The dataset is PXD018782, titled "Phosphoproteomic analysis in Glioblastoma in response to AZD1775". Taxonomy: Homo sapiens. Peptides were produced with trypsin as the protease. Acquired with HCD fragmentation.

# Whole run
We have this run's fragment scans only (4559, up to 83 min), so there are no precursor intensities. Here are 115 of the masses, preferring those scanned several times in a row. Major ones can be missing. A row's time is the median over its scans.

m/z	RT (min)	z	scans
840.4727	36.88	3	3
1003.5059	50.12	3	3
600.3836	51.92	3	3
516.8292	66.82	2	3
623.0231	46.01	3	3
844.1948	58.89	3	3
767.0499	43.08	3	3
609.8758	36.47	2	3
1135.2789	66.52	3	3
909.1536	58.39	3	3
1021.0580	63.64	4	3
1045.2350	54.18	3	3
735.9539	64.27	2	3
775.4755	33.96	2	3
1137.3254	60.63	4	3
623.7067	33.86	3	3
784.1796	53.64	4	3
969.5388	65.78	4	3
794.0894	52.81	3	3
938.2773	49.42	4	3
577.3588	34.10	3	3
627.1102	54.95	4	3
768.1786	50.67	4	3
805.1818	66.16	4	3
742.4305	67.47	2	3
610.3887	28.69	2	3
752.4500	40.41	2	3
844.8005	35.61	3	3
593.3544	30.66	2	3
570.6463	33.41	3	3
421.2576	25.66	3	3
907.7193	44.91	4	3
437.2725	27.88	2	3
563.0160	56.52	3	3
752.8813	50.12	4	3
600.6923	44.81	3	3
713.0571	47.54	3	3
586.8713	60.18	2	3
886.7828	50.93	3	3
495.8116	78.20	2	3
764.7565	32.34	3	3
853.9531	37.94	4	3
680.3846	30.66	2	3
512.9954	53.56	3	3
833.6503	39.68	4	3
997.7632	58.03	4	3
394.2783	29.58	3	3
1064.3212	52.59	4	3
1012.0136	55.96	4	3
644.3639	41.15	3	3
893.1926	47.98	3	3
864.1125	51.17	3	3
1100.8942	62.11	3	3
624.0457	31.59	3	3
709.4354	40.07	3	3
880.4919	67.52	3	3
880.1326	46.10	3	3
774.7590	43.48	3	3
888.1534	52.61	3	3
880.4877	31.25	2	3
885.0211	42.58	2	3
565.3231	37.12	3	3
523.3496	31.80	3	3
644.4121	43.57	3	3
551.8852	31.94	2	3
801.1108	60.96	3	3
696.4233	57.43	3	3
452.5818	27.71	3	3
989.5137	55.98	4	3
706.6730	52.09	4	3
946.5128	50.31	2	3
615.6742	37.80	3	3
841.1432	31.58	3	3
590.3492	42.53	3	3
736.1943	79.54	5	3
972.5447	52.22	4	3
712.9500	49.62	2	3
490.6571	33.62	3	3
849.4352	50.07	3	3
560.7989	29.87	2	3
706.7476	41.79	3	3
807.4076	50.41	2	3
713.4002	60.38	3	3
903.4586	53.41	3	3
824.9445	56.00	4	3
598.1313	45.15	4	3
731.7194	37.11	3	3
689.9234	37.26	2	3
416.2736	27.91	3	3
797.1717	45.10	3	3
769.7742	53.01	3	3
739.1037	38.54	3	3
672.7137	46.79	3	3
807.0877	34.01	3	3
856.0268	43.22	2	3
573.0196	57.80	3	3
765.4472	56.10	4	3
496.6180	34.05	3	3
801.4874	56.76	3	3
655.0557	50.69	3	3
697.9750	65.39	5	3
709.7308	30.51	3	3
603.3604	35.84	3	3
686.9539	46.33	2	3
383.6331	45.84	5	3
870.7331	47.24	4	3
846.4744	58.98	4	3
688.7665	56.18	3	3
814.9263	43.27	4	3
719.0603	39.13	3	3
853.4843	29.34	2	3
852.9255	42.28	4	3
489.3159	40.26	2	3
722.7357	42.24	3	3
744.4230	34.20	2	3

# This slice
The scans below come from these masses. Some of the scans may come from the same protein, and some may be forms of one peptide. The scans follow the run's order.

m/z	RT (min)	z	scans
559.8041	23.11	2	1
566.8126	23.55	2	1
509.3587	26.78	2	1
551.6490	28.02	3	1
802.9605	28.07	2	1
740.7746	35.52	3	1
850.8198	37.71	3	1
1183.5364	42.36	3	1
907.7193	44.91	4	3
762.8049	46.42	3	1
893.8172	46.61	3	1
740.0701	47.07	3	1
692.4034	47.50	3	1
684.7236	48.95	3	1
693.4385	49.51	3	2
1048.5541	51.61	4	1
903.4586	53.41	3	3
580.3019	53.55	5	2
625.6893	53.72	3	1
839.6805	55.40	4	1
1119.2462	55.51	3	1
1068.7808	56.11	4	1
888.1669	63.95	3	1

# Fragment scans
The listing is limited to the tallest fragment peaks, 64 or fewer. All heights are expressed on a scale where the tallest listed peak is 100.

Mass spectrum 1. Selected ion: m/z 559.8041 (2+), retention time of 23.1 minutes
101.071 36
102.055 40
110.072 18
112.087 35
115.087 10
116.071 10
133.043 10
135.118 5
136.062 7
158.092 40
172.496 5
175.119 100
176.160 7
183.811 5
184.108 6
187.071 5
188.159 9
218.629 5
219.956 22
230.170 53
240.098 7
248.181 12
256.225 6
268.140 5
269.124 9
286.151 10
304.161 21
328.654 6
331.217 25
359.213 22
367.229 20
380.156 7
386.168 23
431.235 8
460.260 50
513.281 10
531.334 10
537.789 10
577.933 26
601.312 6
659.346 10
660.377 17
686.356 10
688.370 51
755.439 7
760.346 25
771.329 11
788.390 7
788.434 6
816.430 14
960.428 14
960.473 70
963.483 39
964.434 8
Ion assignments: 101.071 is Imm-Q, 102.055 is Imm-E, 112.087 is Imm-R-NH3, 158.092 is y1-NH3, 175.119 is y1, 230.170 is cleaved tag, 286.151 is y2-NH3, 331.217 is b1, 386.168 is int EQQ, 431.235 is y3, 460.260 is b2, 531.334 is a3, 659.346 is y5, 660.377 is a4, 688.370 is b4, 788.390 is y6, 788.434 is a5, 816.430 is b5
Sequence: (tmt)-TEVEQQR
How sure: high

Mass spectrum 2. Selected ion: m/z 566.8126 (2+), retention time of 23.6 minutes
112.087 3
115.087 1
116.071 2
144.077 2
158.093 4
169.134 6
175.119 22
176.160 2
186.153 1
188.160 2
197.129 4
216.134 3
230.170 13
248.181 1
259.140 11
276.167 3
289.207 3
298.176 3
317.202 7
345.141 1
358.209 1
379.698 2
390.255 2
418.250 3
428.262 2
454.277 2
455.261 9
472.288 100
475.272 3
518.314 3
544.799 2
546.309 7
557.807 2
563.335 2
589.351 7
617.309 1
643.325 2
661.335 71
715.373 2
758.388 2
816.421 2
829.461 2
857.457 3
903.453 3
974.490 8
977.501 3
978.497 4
Ion assignments: 112.087 is Imm-R-NH3, 158.093 is y1-NH3, 175.119 is y1, 230.170 is cleaved tag, 289.207 is a1, 298.176 is int SLP, 317.202 is b1, 345.141 is int TQD, 390.255 is a2, 418.250 is b2, 454.277 is y4-H2O, 455.261 is y4-NH3, 472.288 is y4, 518.314 is a3, 546.309 is b3, 557.807 is precursor-H2O^2, 643.325 is b4-H2O, 661.335 is b4, 715.373 is y6, 816.421 is y7
Sequence: (tmt)-STQDSLPR
How sure: high

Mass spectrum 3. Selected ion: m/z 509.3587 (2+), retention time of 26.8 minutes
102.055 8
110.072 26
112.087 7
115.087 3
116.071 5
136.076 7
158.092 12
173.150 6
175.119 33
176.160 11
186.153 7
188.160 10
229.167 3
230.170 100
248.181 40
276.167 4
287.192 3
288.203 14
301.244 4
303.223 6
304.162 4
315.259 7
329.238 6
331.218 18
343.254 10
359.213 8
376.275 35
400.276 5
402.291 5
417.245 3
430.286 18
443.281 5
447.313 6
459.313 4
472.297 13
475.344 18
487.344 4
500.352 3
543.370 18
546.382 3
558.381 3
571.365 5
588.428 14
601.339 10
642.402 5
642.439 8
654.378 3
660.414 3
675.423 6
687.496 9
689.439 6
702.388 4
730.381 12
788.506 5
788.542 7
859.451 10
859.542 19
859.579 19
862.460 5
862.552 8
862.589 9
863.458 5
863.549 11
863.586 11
Ion assignments: no assignments
Sequence: no peptide assigned

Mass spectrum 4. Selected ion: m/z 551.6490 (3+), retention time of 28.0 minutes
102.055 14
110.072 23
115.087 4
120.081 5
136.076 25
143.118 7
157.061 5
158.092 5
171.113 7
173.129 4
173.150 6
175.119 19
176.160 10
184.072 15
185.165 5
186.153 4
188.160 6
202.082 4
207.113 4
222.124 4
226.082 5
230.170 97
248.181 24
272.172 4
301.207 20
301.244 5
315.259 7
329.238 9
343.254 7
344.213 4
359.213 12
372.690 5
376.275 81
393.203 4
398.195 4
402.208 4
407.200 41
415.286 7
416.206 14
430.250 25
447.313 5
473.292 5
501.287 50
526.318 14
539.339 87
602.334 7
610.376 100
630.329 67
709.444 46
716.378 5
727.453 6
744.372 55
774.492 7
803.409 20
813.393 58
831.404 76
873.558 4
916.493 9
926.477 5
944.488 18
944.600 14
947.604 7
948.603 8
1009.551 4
Ion assignments: 102.055 is Imm-E, 136.076 is Imm-Y, 143.118 is int VA-CO, 171.113 is int VA, 184.072 is int NS-H2O, 202.082 is int NS, 230.170 is cleaved tag, 359.213 is b1, 376.275 is y1, 430.250 is b2, 473.292 is a3, 501.287 is b3, 539.339 is y2, 602.334 is a4, 610.376 is y3, 630.329 is b4, 709.444 is y4, 716.378 is a5, 744.372 is b5, 803.409 is a6, 813.393 is b6-H2O, 831.404 is b6, 916.493 is a7, 926.477 is b7-H2O, 944.488 is b7
Sequence: (tmt)-EAAENSLVAYK(tmt)
How sure: very high

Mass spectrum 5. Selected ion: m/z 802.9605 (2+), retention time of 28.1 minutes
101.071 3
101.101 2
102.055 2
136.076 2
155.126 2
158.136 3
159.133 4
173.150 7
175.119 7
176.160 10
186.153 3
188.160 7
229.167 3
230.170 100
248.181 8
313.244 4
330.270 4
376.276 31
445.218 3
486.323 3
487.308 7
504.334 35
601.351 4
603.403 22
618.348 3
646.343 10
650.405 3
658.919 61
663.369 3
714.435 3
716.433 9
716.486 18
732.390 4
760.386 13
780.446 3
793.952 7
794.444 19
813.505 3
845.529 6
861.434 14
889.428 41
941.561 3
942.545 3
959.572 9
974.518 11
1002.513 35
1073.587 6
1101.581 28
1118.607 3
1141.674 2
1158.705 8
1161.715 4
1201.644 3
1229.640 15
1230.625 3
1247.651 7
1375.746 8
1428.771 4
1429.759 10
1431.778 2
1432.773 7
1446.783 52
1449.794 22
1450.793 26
Ion assignments: 101.071 is Imm-Q, 102.055 is Imm-E, 230.170 is cleaved tag, 376.276 is y1, 445.218 is b5^2, 486.323 is y2-H2O, 487.308 is y2-NH3, 504.334 is y2, 601.351 is int K(tmt)NE, 603.403 is y3, 618.348 is a3, 646.343 is b3, 650.405 is y7-NH3^2, 658.919 is y7^2, 714.435 is int K(tmt)NEL, 716.433 is y8^2, 716.486 is y4, 732.390 is a4, 760.386 is b4, 793.952 is precursor-H2O^2, 794.444 is precursor-NH3^2, 845.529 is y5, 861.434 is a5, 889.428 is b5, 941.561 is y6-H2O, 942.545 is y6-NH3, 959.572 is y6, 974.518 is a6, 1002.513 is b6, 1073.587 is a7, 1101.581 is b7, 1201.644 is a8, 1229.640 is b8
Sequence: (ac)-MDK(tmt)NELVQK(tmt)
How sure: very high

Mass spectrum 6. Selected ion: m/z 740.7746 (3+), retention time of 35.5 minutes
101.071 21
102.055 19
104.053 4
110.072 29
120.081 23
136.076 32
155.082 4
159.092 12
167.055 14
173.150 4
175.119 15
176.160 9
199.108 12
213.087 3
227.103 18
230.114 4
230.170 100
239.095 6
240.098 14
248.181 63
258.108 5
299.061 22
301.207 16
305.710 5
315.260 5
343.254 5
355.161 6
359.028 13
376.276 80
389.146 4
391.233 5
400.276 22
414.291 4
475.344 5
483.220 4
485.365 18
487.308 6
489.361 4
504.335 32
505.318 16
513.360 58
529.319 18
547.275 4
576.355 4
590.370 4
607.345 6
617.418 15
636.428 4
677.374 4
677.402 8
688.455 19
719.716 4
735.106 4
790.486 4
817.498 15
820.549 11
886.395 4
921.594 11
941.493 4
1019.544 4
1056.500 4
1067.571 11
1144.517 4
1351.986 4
Ion assignments: 101.071 is Imm-Q, 102.055 is Imm-E, 230.170 is cleaved tag, 315.260 is a1, 343.254 is b1, 355.161 is int PEQ, 376.276 is y1, 400.276 is b2, 483.220 is int PEQQ, 485.365 is a3, 487.308 is y2-NH3, 504.335 is y2, 513.360 is b3, 617.418 is y3, 688.455 is y4, 817.498 is y5, 820.549 is b6, 921.594 is b7
Sequence: (tmt)-LGLPPLTPEQQEALQK(tmt)
How sure: very high

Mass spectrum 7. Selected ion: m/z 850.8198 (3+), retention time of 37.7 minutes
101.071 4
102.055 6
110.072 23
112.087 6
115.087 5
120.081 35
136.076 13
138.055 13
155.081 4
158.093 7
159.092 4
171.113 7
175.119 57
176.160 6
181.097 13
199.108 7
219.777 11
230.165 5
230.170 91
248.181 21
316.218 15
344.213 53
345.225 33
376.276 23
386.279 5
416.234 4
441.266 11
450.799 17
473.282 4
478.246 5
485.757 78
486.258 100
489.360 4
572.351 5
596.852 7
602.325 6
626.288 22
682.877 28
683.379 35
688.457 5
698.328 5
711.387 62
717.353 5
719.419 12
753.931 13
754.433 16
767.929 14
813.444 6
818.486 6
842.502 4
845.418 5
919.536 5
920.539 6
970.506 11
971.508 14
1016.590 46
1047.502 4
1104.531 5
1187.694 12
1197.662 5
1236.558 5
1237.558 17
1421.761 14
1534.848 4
Ion assignments: 102.055 is Imm-E, 112.087 is Imm-R-NH3, 120.081 is Imm-F, 136.076 is Imm-Y, 158.093 is y1-NH3, 175.119 is y1, 230.170 is cleaved tag, 386.279 is b3^2, 450.799 is b4^2, 473.282 is y5, 572.351 is y6, 596.852 is b6^2, 682.877 is b8^2, 683.379 is b8^2 13C, 711.387 is b9^2, 719.419 is y7, 767.929 is b10^2, 818.486 is y8, 919.536 is y9, 1016.590 is y10, 1421.761 is b9, 1534.848 is b10
Sequence: (tmt)-IK(tmt)AEYEGDGIPTVFVAVAGR
How sure: very high
Another precursor seems to contribute: (tmt)-NPPGFAFVEFEDPRDAADAVR, 3+, precursor 850.43. Ions: 345.225 is y3, 441.266 is b2, 602.325 is y6, 717.353 is y7, 813.444 is b6, 970.506 is y9

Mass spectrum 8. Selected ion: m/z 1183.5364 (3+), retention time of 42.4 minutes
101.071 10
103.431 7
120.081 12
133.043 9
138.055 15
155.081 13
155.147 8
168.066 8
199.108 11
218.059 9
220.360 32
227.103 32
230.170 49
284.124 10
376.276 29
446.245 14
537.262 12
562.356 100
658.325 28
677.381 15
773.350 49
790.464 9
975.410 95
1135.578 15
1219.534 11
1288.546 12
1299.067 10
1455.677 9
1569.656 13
Ion assignments: 101.071 is Imm-Q, 120.081 is Imm-F, 133.043 is Imm-C(cam), 155.081 is int GP, 199.108 is int EP-CO, 218.059 is int GC(cam), 227.103 is int EP, 230.170 is cleaved tag, 284.124 is int GPE, 376.276 is y1, 446.245 is b2, 562.356 is y2, 658.325 is b4, 677.381 is y3, 773.350 is b5, 790.464 is y4, 975.410 is b7, 1135.578 is y7, 1219.534 is b9, 1288.546 is b10-H2O
Sequence: (tmt)-SEPDDSDPFSFDGPEIMGC(cam)TGC(cam)QIDWK(tmt)
How sure: high

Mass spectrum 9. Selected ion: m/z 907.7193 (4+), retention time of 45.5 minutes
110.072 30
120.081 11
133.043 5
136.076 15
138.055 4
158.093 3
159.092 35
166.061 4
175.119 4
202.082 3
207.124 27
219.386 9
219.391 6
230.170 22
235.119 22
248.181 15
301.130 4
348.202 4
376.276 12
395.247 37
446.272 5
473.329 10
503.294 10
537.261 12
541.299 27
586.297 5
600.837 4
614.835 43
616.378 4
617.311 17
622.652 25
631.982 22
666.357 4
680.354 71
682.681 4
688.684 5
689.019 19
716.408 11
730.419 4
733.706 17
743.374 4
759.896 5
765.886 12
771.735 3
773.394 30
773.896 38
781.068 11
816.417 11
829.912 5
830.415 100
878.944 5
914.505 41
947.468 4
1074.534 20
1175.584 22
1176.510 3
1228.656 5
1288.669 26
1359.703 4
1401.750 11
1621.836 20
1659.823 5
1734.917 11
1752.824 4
Ion assignments: 110.072 is Imm-H, 120.081 is Imm-F, 133.043 is Imm-C(cam), 136.076 is Imm-Y, 158.093 is y1-NH3, 159.092 is Imm-W, 175.119 is y1, 202.082 is int SN, 207.124 is int PH-CO, 230.170 is cleaved tag, 235.119 is int PH, 301.130 is int WN, 348.202 is int PHL, 395.247 is b3^2, 446.272 is y4, 503.294 is y5, 541.299 is b5^2, 614.835 is b6^2, 616.378 is y6, 631.982 is b11^3, 680.354 is b7^2, 688.684 is b13^3, 730.419 is y7, 773.394 is b8^2, 773.896 is b8^2 13C, 830.415 is b9^2, 878.944 is b10^2, 914.505 is y9, 947.468 is b11^2, 1074.534 is y10, 1175.584 is y11, 1228.656 is b6, 1288.669 is y12, 1359.703 is b7, 1401.750 is y13, 1621.836 is y15, 1659.823 is b9, 1734.917 is y16
Sequence: (tmt)-SK(tmt)DYEFMWNPHLGYILTC(cam)PSNLGTGLR
How sure: very high

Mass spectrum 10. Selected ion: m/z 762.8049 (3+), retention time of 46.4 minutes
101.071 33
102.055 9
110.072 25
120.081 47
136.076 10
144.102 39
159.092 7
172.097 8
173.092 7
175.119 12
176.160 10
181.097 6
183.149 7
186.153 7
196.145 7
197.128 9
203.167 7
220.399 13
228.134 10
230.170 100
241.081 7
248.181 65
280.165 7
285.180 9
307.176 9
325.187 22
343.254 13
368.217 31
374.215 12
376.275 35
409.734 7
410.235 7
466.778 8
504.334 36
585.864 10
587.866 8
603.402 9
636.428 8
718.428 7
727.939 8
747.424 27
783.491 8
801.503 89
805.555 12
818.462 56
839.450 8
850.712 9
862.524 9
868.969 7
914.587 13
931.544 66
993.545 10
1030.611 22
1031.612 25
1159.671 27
Ion assignments: 101.071 is Imm-Q, 102.055 is Imm-E, 120.081 is Imm-F, 230.170 is cleaved tag, 343.254 is b1, 376.275 is y1, 504.334 is y2, 603.402 is y3, 747.424 is b4, 783.491 is y5-H2O, 801.503 is y5, 818.462 is b5, 914.587 is y6, 931.544 is b6, 1030.611 is b7, 1031.612 is b7 13C
Sequence: (tmt)-IFQEALVQITLPTVQK(tmt)
How sure: very high

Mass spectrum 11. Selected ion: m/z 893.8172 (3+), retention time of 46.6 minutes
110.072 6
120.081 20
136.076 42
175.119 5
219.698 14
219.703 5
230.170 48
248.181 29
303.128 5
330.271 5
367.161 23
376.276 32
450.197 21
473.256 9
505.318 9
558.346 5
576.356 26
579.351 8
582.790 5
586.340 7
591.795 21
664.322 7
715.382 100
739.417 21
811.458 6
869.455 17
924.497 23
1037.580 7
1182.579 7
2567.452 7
Ion assignments: 136.076 is Imm-Y, 230.170 is cleaved tag, 367.161 is int PGPD, 376.276 is y1, 473.256 is b3, 505.318 is y2, 558.346 is y3-H2O, 576.356 is y3, 586.340 is b4, 715.382 is b5, 739.417 is y4, 869.455 is b7, 924.497 is y6, 1037.580 is y7, 1182.579 is b10
Sequence: (tmt)-DAGIEPGPDTYLALLNAYAEK(tmt)
How sure: very high

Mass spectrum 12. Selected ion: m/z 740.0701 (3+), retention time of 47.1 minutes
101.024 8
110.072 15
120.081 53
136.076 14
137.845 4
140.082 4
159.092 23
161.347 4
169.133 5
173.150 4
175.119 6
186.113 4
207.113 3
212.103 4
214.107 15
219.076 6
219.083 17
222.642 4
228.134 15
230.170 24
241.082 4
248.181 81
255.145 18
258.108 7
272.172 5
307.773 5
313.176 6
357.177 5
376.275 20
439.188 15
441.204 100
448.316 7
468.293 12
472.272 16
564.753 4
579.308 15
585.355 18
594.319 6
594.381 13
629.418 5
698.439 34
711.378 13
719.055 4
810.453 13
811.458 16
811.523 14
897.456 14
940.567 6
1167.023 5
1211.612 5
Ion assignments: 120.081 is Imm-F, 159.092 is Imm-W, 175.119 is y1, 230.170 is cleaved tag, 255.145 is y2-NH3, 272.172 is y2, 468.293 is y4, 472.272 is b2, 585.355 is b3, 698.439 is b4, 711.378 is y6, 811.523 is b5, 897.456 is y7, 940.567 is b6
Sequence: (tmt)-NQLLLEFSFWNEPVPR
How sure: very high

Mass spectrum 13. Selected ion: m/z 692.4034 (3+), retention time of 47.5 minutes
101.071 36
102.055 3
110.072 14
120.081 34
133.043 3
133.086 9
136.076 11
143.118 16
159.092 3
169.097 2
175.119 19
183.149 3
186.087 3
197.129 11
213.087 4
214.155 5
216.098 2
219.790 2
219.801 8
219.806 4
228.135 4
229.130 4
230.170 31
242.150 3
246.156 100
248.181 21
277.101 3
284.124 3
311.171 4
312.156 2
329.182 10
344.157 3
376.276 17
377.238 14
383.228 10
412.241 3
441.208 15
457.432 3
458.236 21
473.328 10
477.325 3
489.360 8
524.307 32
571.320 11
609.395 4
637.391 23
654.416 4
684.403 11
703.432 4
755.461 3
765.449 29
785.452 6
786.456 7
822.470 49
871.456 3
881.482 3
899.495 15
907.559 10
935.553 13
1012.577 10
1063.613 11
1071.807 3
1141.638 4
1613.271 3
Ion assignments: 101.071 is Imm-Q, 120.081 is Imm-F, 175.119 is y1, 186.087 is int QG, 213.087 is int PD, 214.155 is int LQ-CO, 216.098 is int NT, 228.135 is int LN, 229.130 is y2-NH3, 230.170 is cleaved tag, 242.150 is int LQ, 246.156 is y2, 284.124 is int PDA, 311.171 is int LNT-H2O, 329.182 is int LNT, 344.157 is y3-NH3, 377.238 is b1, 441.208 is y4-NH3, 458.236 is y4, 524.307 is b2, 571.320 is y5, 609.395 is a3, 637.391 is b3, 684.403 is y6, 765.449 is b4, 785.452 is y7, 822.470 is b5, 881.482 is y8-H2O, 899.495 is y8, 907.559 is a6, 935.553 is b6, 1012.577 is y9, 1063.613 is b7
Sequence: (tmt)-FFLQGIQLNTILPDAR
How sure: very high

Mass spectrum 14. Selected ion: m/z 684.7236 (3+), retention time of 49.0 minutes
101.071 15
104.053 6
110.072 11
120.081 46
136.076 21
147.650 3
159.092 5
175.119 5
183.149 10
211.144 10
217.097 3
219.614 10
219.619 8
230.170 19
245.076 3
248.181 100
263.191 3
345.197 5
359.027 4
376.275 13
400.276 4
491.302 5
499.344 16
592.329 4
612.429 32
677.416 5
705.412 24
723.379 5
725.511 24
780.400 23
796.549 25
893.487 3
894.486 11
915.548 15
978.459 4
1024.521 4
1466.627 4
Ion assignments: 104.053 is Imm-M, 120.081 is Imm-F, 136.076 is Imm-Y, 175.119 is y1, 230.170 is cleaved tag, 592.329 is b3, 677.416 is a4, 705.412 is b4, 723.379 is y7, 780.400 is y8, 893.487 is y9, 915.548 is b6, 1024.521 is y10
Sequence: (tmt)-TFNLPLLMLGGGGYTIR
How sure: very high

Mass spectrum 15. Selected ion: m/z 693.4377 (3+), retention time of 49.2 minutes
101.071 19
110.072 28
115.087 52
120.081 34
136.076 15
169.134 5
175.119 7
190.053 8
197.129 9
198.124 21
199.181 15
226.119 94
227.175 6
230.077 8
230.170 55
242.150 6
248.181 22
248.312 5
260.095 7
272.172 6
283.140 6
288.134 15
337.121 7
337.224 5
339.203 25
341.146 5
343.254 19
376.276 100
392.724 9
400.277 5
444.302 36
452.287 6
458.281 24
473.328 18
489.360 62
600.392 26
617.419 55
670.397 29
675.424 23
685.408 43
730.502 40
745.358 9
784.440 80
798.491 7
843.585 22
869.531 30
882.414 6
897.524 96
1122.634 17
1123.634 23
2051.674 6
Ion assignments: 101.071 is Imm-Q, 198.124 is int PQ-CO, 199.181 is int IL-CO, 226.119 is int PQ, 227.175 is int IL, 230.170 is cleaved tag, 242.150 is int QI, 339.203 is int LPQ, 341.146 is int PEN, 343.254 is b1, 376.276 is y1, 444.302 is b2, 452.287 is int LPQI, 489.360 is y2, 600.392 is y3-NH3, 617.419 is y3, 670.397 is b4, 730.502 is y4, 784.440 is b5, 843.585 is y5, 869.531 is a6, 897.524 is b6, 1122.634 is b8, 1123.634 is b8 13C
Sequence: (tmt)-ITPENLPQILLQLK(tmt)
How sure: very high

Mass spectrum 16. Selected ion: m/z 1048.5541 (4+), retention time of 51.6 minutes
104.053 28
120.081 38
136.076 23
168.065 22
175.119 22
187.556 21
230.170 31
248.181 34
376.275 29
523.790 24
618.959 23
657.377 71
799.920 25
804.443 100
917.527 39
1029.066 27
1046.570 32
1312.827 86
Ion assignments: 104.053 is Imm-M, 120.081 is Imm-F, 136.076 is Imm-Y, 175.119 is y1, 230.170 is cleaved tag, 657.377 is b4, 804.443 is b5, 917.527 is b6, 1029.066 is y16^2, 1046.570 is b7, 1312.827 is y10
Sequence: (tmt)-INEAFIEMATTEDAQAAVDYYTTTPALVFGK(tmt)PVR
How sure: low

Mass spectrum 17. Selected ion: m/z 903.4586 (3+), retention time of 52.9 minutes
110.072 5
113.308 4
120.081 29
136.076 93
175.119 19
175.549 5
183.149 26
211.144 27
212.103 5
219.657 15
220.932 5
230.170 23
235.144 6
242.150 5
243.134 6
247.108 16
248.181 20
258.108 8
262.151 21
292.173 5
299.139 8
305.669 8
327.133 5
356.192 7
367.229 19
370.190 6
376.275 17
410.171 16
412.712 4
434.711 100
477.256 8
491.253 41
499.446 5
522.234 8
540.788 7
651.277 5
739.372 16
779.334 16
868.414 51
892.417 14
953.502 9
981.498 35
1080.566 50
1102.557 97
Ion assignments: 110.072 is Imm-H, 136.076 is Imm-Y, 175.119 is y1, 183.149 is int PL-CO, 211.144 is int PL, 230.170 is cleaved tag, 242.150 is int IQ, 243.134 is int EL, 258.108 is int QE, 262.151 is y2, 299.139 is int YY-CO, 305.669 is b3^2, 327.133 is int YY, 367.229 is b1, 370.190 is b4^2, 434.711 is b5^2, 491.253 is b6^2, 522.234 is y4, 540.788 is b7^2, 651.277 is y5, 739.372 is b4, 779.334 is y6, 868.414 is b5, 892.417 is y7, 953.502 is a6, 981.498 is b6, 1080.566 is b7, 1102.557 is y9
Sequence: (tmt)-HGWEELVYYTVPLIQEMESR
How sure: very high

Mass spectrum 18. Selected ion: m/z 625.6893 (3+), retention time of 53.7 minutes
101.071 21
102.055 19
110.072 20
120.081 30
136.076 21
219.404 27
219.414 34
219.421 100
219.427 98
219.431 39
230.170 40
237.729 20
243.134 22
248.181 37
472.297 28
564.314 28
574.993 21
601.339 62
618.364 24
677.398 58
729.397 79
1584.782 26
Ion assignments: 101.071 is Imm-Q, 102.055 is Imm-E, 120.081 is Imm-F, 230.170 is cleaved tag, 472.297 is b2, 564.314 is y4, 601.339 is b3, 677.398 is y5, 729.397 is b4
Sequence: (tmt)-LEEQLENLIEFIR
How sure: high

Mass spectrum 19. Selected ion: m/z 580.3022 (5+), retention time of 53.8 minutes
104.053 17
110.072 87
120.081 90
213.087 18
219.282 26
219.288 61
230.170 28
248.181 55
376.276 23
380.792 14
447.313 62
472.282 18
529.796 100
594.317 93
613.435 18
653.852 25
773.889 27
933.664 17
Ion assignments: 104.053 is Imm-M, 110.072 is Imm-H, 120.081 is Imm-F, 213.087 is int PD, 230.170 is cleaved tag, 376.276 is y1, 447.313 is y2, 472.282 is b6^2, 529.796 is b7^2, 594.317 is b8^2, 773.889 is b11^2
Sequence: (tmt)-LRFPAEDEFPDLSAHNNHMAK(tmt)
How sure: high

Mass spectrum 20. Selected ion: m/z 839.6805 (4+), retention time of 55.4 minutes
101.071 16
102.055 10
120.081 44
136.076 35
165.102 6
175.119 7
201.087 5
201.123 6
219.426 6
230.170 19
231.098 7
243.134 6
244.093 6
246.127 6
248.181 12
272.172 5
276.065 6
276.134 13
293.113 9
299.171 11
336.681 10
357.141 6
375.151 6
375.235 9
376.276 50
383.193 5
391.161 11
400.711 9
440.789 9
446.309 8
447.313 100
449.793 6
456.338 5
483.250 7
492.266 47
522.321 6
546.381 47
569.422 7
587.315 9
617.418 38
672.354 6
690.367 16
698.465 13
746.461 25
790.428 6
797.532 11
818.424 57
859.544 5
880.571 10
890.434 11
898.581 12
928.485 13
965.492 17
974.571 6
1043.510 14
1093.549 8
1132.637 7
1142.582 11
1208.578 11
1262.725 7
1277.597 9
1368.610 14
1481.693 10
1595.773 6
Ion assignments: 101.071 is Imm-Q, 102.055 is Imm-E, 120.081 is Imm-F, 201.087 is int EA, 230.170 is cleaved tag, 231.098 is int TE, 243.134 is int LE, 244.093 is int QD, 276.065 is int DC(cam), 276.134 is int QF, 299.171 is int IQG, 375.151 is int TGTD, 376.276 is y1, 391.161 is int FQD, 447.313 is y2, 492.266 is b2, 546.381 is y3, 617.418 is y4, 672.354 is b4-H2O, 690.367 is b4, 746.461 is y5, 790.428 is a5, 818.424 is b5, 859.544 is y6, 965.492 is b6, 974.571 is y7, 1093.549 is b7, 1132.637 is y9, 1208.578 is b8, 1368.610 is b9, 1481.693 is b10
Sequence: (tmt)-FDPTQFQDC(cam)IIQGLTETGTDLEAVAK(tmt)
How sure: high

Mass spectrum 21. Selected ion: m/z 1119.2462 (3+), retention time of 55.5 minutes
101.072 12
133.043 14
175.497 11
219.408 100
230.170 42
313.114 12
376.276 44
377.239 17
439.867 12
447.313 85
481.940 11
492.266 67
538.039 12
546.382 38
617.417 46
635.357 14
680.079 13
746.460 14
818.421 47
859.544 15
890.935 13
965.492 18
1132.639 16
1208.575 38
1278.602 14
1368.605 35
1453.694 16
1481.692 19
Same neutral mass as scan 20, at another charge and at about the same time. The peaks in common include that scan's b10, y1, y2, y3, y4, y5, y6 and y9.
Ion assignments: 101.072 is Imm-Q, 133.043 is Imm-C(cam), 230.170 is cleaved tag, 376.276 is y1, 377.239 is b1, 447.313 is y2, 492.266 is b2, 546.382 is y3, 617.417 is y4, 746.460 is y5, 818.421 is b5, 859.544 is y6, 965.492 is b6, 1132.639 is y9, 1208.575 is b8, 1368.605 is b9, 1453.694 is a10, 1481.692 is b10
Sequence: (tmt)-FDPTQFQDC(cam)IIQGLTETGTDLEAVAK(tmt)
How sure: very high

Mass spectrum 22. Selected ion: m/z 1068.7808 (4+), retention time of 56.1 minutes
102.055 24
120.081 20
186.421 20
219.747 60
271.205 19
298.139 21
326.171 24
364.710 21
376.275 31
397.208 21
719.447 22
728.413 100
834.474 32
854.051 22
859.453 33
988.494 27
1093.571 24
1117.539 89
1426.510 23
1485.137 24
Ion assignments: 102.055 is Imm-E, 120.081 is Imm-F, 298.139 is int PAE, 326.171 is int PLD, 376.275 is y1, 397.208 is int LDPA, 719.447 is y4, 728.413 is b5, 834.474 is y5, 859.453 is b6, 988.494 is b7, 1093.571 is y7, 1117.539 is b8
Sequence: (tmt)-QGLEAMEEILTSSEPLDPAEVGDLFYDC(cam)VDTEIK(tmt)
How sure: low

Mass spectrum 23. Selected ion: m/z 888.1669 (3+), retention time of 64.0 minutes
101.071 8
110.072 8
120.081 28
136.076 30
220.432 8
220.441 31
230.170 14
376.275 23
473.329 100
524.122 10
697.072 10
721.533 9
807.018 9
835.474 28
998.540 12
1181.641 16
Ion assignments: 101.071 is Imm-Q, 120.081 is Imm-F, 136.076 is Imm-Y, 230.170 is cleaved tag, 376.275 is y1, 473.329 is y2, 835.474 is b5, 998.540 is b6
Sequence: (tmt)-LDYITYLSIFDQLFDIPK(tmt)
How sure: low

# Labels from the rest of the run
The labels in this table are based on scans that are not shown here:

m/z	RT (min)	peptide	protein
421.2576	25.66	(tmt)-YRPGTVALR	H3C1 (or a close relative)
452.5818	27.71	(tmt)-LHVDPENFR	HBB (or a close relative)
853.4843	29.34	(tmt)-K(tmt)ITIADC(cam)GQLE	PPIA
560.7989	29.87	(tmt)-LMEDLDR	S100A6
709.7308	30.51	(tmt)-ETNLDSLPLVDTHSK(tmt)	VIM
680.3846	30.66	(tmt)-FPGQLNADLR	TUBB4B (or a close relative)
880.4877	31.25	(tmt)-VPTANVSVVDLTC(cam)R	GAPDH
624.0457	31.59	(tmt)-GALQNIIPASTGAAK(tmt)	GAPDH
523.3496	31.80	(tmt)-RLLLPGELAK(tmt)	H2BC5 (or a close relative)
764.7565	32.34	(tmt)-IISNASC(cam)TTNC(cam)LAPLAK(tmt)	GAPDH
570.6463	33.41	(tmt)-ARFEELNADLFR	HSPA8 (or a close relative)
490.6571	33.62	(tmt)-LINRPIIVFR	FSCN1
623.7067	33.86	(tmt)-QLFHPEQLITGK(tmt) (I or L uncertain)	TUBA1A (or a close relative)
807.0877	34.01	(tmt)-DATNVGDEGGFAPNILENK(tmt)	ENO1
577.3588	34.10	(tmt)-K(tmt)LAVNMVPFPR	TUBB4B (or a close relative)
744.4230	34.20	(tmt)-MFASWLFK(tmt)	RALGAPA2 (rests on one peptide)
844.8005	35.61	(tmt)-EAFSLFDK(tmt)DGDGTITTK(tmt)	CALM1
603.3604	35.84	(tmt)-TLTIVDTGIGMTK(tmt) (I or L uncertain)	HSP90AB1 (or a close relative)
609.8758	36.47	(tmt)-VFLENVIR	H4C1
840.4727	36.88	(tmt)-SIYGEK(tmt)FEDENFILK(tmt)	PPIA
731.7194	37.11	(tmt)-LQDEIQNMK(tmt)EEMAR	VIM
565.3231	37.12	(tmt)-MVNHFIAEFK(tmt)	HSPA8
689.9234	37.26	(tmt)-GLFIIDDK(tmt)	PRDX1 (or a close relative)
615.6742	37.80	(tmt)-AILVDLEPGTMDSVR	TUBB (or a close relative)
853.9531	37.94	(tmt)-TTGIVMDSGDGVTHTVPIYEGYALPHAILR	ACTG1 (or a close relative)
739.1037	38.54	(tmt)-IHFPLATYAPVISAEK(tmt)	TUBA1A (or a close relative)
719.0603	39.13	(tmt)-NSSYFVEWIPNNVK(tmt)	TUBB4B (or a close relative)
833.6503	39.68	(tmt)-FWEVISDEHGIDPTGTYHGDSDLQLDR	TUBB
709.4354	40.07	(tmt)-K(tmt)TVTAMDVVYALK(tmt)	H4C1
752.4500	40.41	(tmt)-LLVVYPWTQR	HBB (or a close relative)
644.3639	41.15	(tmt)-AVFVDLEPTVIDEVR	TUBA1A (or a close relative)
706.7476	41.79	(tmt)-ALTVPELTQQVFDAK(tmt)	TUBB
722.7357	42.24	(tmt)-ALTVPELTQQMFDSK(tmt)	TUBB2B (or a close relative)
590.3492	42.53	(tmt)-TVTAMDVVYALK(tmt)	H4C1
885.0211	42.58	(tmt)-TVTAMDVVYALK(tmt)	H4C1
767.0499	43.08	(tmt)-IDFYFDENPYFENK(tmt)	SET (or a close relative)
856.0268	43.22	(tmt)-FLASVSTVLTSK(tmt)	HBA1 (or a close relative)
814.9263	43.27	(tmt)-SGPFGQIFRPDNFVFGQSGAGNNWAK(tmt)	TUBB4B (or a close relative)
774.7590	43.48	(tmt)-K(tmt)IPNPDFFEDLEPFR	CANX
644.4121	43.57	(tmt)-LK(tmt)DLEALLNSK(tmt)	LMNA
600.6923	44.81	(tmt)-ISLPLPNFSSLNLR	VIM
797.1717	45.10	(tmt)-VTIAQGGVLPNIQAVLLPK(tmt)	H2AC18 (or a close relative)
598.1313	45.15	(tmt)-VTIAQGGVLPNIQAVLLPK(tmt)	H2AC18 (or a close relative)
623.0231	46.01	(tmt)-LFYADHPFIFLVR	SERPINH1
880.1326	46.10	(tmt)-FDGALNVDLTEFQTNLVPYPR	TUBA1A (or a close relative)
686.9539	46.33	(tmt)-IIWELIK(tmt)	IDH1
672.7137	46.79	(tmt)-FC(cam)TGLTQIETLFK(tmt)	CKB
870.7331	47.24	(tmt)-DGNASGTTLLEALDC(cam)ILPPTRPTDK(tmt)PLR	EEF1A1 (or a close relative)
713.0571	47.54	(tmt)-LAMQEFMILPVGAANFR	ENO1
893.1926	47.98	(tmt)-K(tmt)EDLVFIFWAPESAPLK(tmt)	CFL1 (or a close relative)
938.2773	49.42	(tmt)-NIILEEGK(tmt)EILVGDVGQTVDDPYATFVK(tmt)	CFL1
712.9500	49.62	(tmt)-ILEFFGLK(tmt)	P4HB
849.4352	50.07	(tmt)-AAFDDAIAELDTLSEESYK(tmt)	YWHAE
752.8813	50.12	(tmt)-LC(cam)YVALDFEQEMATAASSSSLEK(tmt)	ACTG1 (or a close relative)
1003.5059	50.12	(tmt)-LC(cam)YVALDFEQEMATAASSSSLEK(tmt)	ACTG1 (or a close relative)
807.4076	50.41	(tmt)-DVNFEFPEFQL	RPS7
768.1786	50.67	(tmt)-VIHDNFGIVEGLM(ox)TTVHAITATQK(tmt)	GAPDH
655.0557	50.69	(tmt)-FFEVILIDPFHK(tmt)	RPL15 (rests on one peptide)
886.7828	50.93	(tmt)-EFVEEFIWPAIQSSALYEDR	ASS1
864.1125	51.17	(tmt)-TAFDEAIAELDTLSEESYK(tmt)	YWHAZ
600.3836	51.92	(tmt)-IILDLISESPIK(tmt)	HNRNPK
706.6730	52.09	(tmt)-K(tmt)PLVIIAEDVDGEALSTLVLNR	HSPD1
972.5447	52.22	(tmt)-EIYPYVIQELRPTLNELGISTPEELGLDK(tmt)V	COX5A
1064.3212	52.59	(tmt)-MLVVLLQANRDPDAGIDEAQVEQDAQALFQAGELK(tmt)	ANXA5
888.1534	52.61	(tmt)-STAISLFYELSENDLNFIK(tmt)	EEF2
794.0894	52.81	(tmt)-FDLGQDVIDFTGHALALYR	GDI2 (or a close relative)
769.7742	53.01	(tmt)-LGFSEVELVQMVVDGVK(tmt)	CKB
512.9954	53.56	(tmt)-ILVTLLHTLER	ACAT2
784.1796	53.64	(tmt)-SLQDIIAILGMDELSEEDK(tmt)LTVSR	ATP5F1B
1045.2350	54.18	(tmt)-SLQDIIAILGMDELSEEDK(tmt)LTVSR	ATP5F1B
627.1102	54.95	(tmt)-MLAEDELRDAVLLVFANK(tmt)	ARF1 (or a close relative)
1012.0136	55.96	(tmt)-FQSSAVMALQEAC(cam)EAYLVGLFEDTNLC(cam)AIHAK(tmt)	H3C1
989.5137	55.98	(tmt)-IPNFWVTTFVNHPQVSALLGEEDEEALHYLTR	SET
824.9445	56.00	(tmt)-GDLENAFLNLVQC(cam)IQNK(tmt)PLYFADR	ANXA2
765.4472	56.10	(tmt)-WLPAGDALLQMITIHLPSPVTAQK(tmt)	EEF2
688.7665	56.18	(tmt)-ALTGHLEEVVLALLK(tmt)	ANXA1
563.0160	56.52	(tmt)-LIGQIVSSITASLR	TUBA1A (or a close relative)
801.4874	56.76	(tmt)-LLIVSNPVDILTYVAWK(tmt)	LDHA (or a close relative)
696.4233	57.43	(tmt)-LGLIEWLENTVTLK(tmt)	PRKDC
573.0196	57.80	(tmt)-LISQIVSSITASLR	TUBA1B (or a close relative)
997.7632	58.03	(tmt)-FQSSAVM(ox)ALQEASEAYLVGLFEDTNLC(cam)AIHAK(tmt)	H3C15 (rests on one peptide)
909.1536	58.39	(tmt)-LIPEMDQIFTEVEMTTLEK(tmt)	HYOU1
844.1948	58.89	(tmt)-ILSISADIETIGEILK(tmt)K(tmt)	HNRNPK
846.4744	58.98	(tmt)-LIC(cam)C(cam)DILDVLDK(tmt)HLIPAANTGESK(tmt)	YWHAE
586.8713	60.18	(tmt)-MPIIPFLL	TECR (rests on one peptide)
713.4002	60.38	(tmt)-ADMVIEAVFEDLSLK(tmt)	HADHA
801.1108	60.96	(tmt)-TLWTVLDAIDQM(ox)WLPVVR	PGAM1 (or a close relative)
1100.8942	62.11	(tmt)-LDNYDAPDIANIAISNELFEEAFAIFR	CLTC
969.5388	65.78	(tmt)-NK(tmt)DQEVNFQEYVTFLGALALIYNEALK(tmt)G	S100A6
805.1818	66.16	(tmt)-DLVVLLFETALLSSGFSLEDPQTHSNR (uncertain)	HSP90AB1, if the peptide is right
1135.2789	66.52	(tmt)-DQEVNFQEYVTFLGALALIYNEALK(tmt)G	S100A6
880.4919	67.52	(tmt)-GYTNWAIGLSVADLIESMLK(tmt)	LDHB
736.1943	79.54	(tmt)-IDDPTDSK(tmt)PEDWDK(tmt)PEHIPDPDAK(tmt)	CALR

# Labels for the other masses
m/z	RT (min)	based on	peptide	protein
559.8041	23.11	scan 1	(tmt)-TEVEQQR	NIBAN1
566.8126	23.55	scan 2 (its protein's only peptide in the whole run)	(tmt)-STQDSLPR	Putative uncharacterized protein FLJ32790 (Q96M66) (rests on one peptide)
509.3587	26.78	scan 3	unknown	-
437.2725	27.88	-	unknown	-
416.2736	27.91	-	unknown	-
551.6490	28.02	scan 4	(tmt)-EAAENSLVAYK(tmt)	YWHAE
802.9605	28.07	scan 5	(ac)-MDK(tmt)NELVQK(tmt)	YWHAZ
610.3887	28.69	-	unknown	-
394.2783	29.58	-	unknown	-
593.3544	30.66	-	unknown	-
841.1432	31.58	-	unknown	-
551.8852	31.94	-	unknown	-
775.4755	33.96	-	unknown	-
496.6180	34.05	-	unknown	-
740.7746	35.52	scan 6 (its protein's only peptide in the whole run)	(tmt)-LGLPPLTPEQQEALQK(tmt)	PUF60 (rests on one peptide)
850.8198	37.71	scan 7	(tmt)-IK(tmt)AEYEGDGIPTVFVAVAGR	PAICS
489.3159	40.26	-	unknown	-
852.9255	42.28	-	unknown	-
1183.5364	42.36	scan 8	(tmt)-SEPDDSDPFSFDGPEIMGC(cam)TGC(cam)QIDWK(tmt)	NAP1L1
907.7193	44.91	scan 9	(tmt)-SK(tmt)DYEFMWNPHLGYILTC(cam)PSNLGTGLR	CKB
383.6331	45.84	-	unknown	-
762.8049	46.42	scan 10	(tmt)-IFQEALVQITLPTVQK(tmt)	NIBAN1
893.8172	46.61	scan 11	(tmt)-DAGIEPGPDTYLALLNAYAEK(tmt)	LRPPRC
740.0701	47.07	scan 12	(tmt)-NQLLLEFSFWNEPVPR	NIPSNAP2
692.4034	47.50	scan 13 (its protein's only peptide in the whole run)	(tmt)-FFLQGIQLNTILPDAR	LAMP1 (rests on one peptide)
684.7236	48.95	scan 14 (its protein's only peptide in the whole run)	(tmt)-TFNLPLLMLGGGGYTIR	HDAC2 (rests on one peptide)
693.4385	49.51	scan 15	(tmt)-ITPENLPQILLQLK(tmt)	MATR3
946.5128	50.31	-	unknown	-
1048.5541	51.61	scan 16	(tmt)-INEAFIEMATTEDAQAAVDYYTTTPALVFGK(tmt)PVR (uncertain)	MATR3, if the peptide is right
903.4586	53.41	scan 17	(tmt)-HGWEELVYYTVPLIQEMESR	NIPSNAP2
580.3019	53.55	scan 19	(tmt)-LRFPAEDEFPDLSAHNNHMAK(tmt)	CKB
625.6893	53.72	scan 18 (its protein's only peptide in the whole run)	(tmt)-LEEQLENLIEFIR	PMVK (rests on one peptide)
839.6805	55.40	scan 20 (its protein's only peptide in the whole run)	(tmt)-FDPTQFQDC(cam)IIQGLTETGTDLEAVAK(tmt)	BZW1 (rests on one peptide)
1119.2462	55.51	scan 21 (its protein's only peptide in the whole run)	(tmt)-FDPTQFQDC(cam)IIQGLTETGTDLEAVAK(tmt)	BZW1 (rests on one peptide)
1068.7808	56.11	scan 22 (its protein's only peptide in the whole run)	(tmt)-QGLEAMEEILTSSEPLDPAEVGDLFYDC(cam)VDTEIK(tmt) (uncertain)	SCRN1, if the peptide is right (rests on one peptide)
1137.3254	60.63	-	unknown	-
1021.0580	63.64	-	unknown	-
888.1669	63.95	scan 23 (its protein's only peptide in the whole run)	(tmt)-LDYITYLSIFDQLFDIPK(tmt) (uncertain)	SF3A3, if the peptide is right (rests on one peptide)
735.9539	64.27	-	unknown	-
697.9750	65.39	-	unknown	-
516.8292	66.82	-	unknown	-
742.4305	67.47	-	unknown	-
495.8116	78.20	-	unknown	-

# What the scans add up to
- Scans 1 and 10: 2 peptides of Protein Niban 1 (NIBAN1, Q9BZQ8). These scans cover residues 46-52 and 495-510 of its 928 residues.
- Scans 9 and 19: 2 peptides of Creatine kinase B-type (CKB, P12277). These scans cover residues 12-32 and 266-292 of its 381 residues.
- Scans 12 and 17: 2 peptides of Protein NipSnap homolog 2 (NIPSNAP2, O75323). These scans cover residues 166-181 and 256-275 of its 286 residues.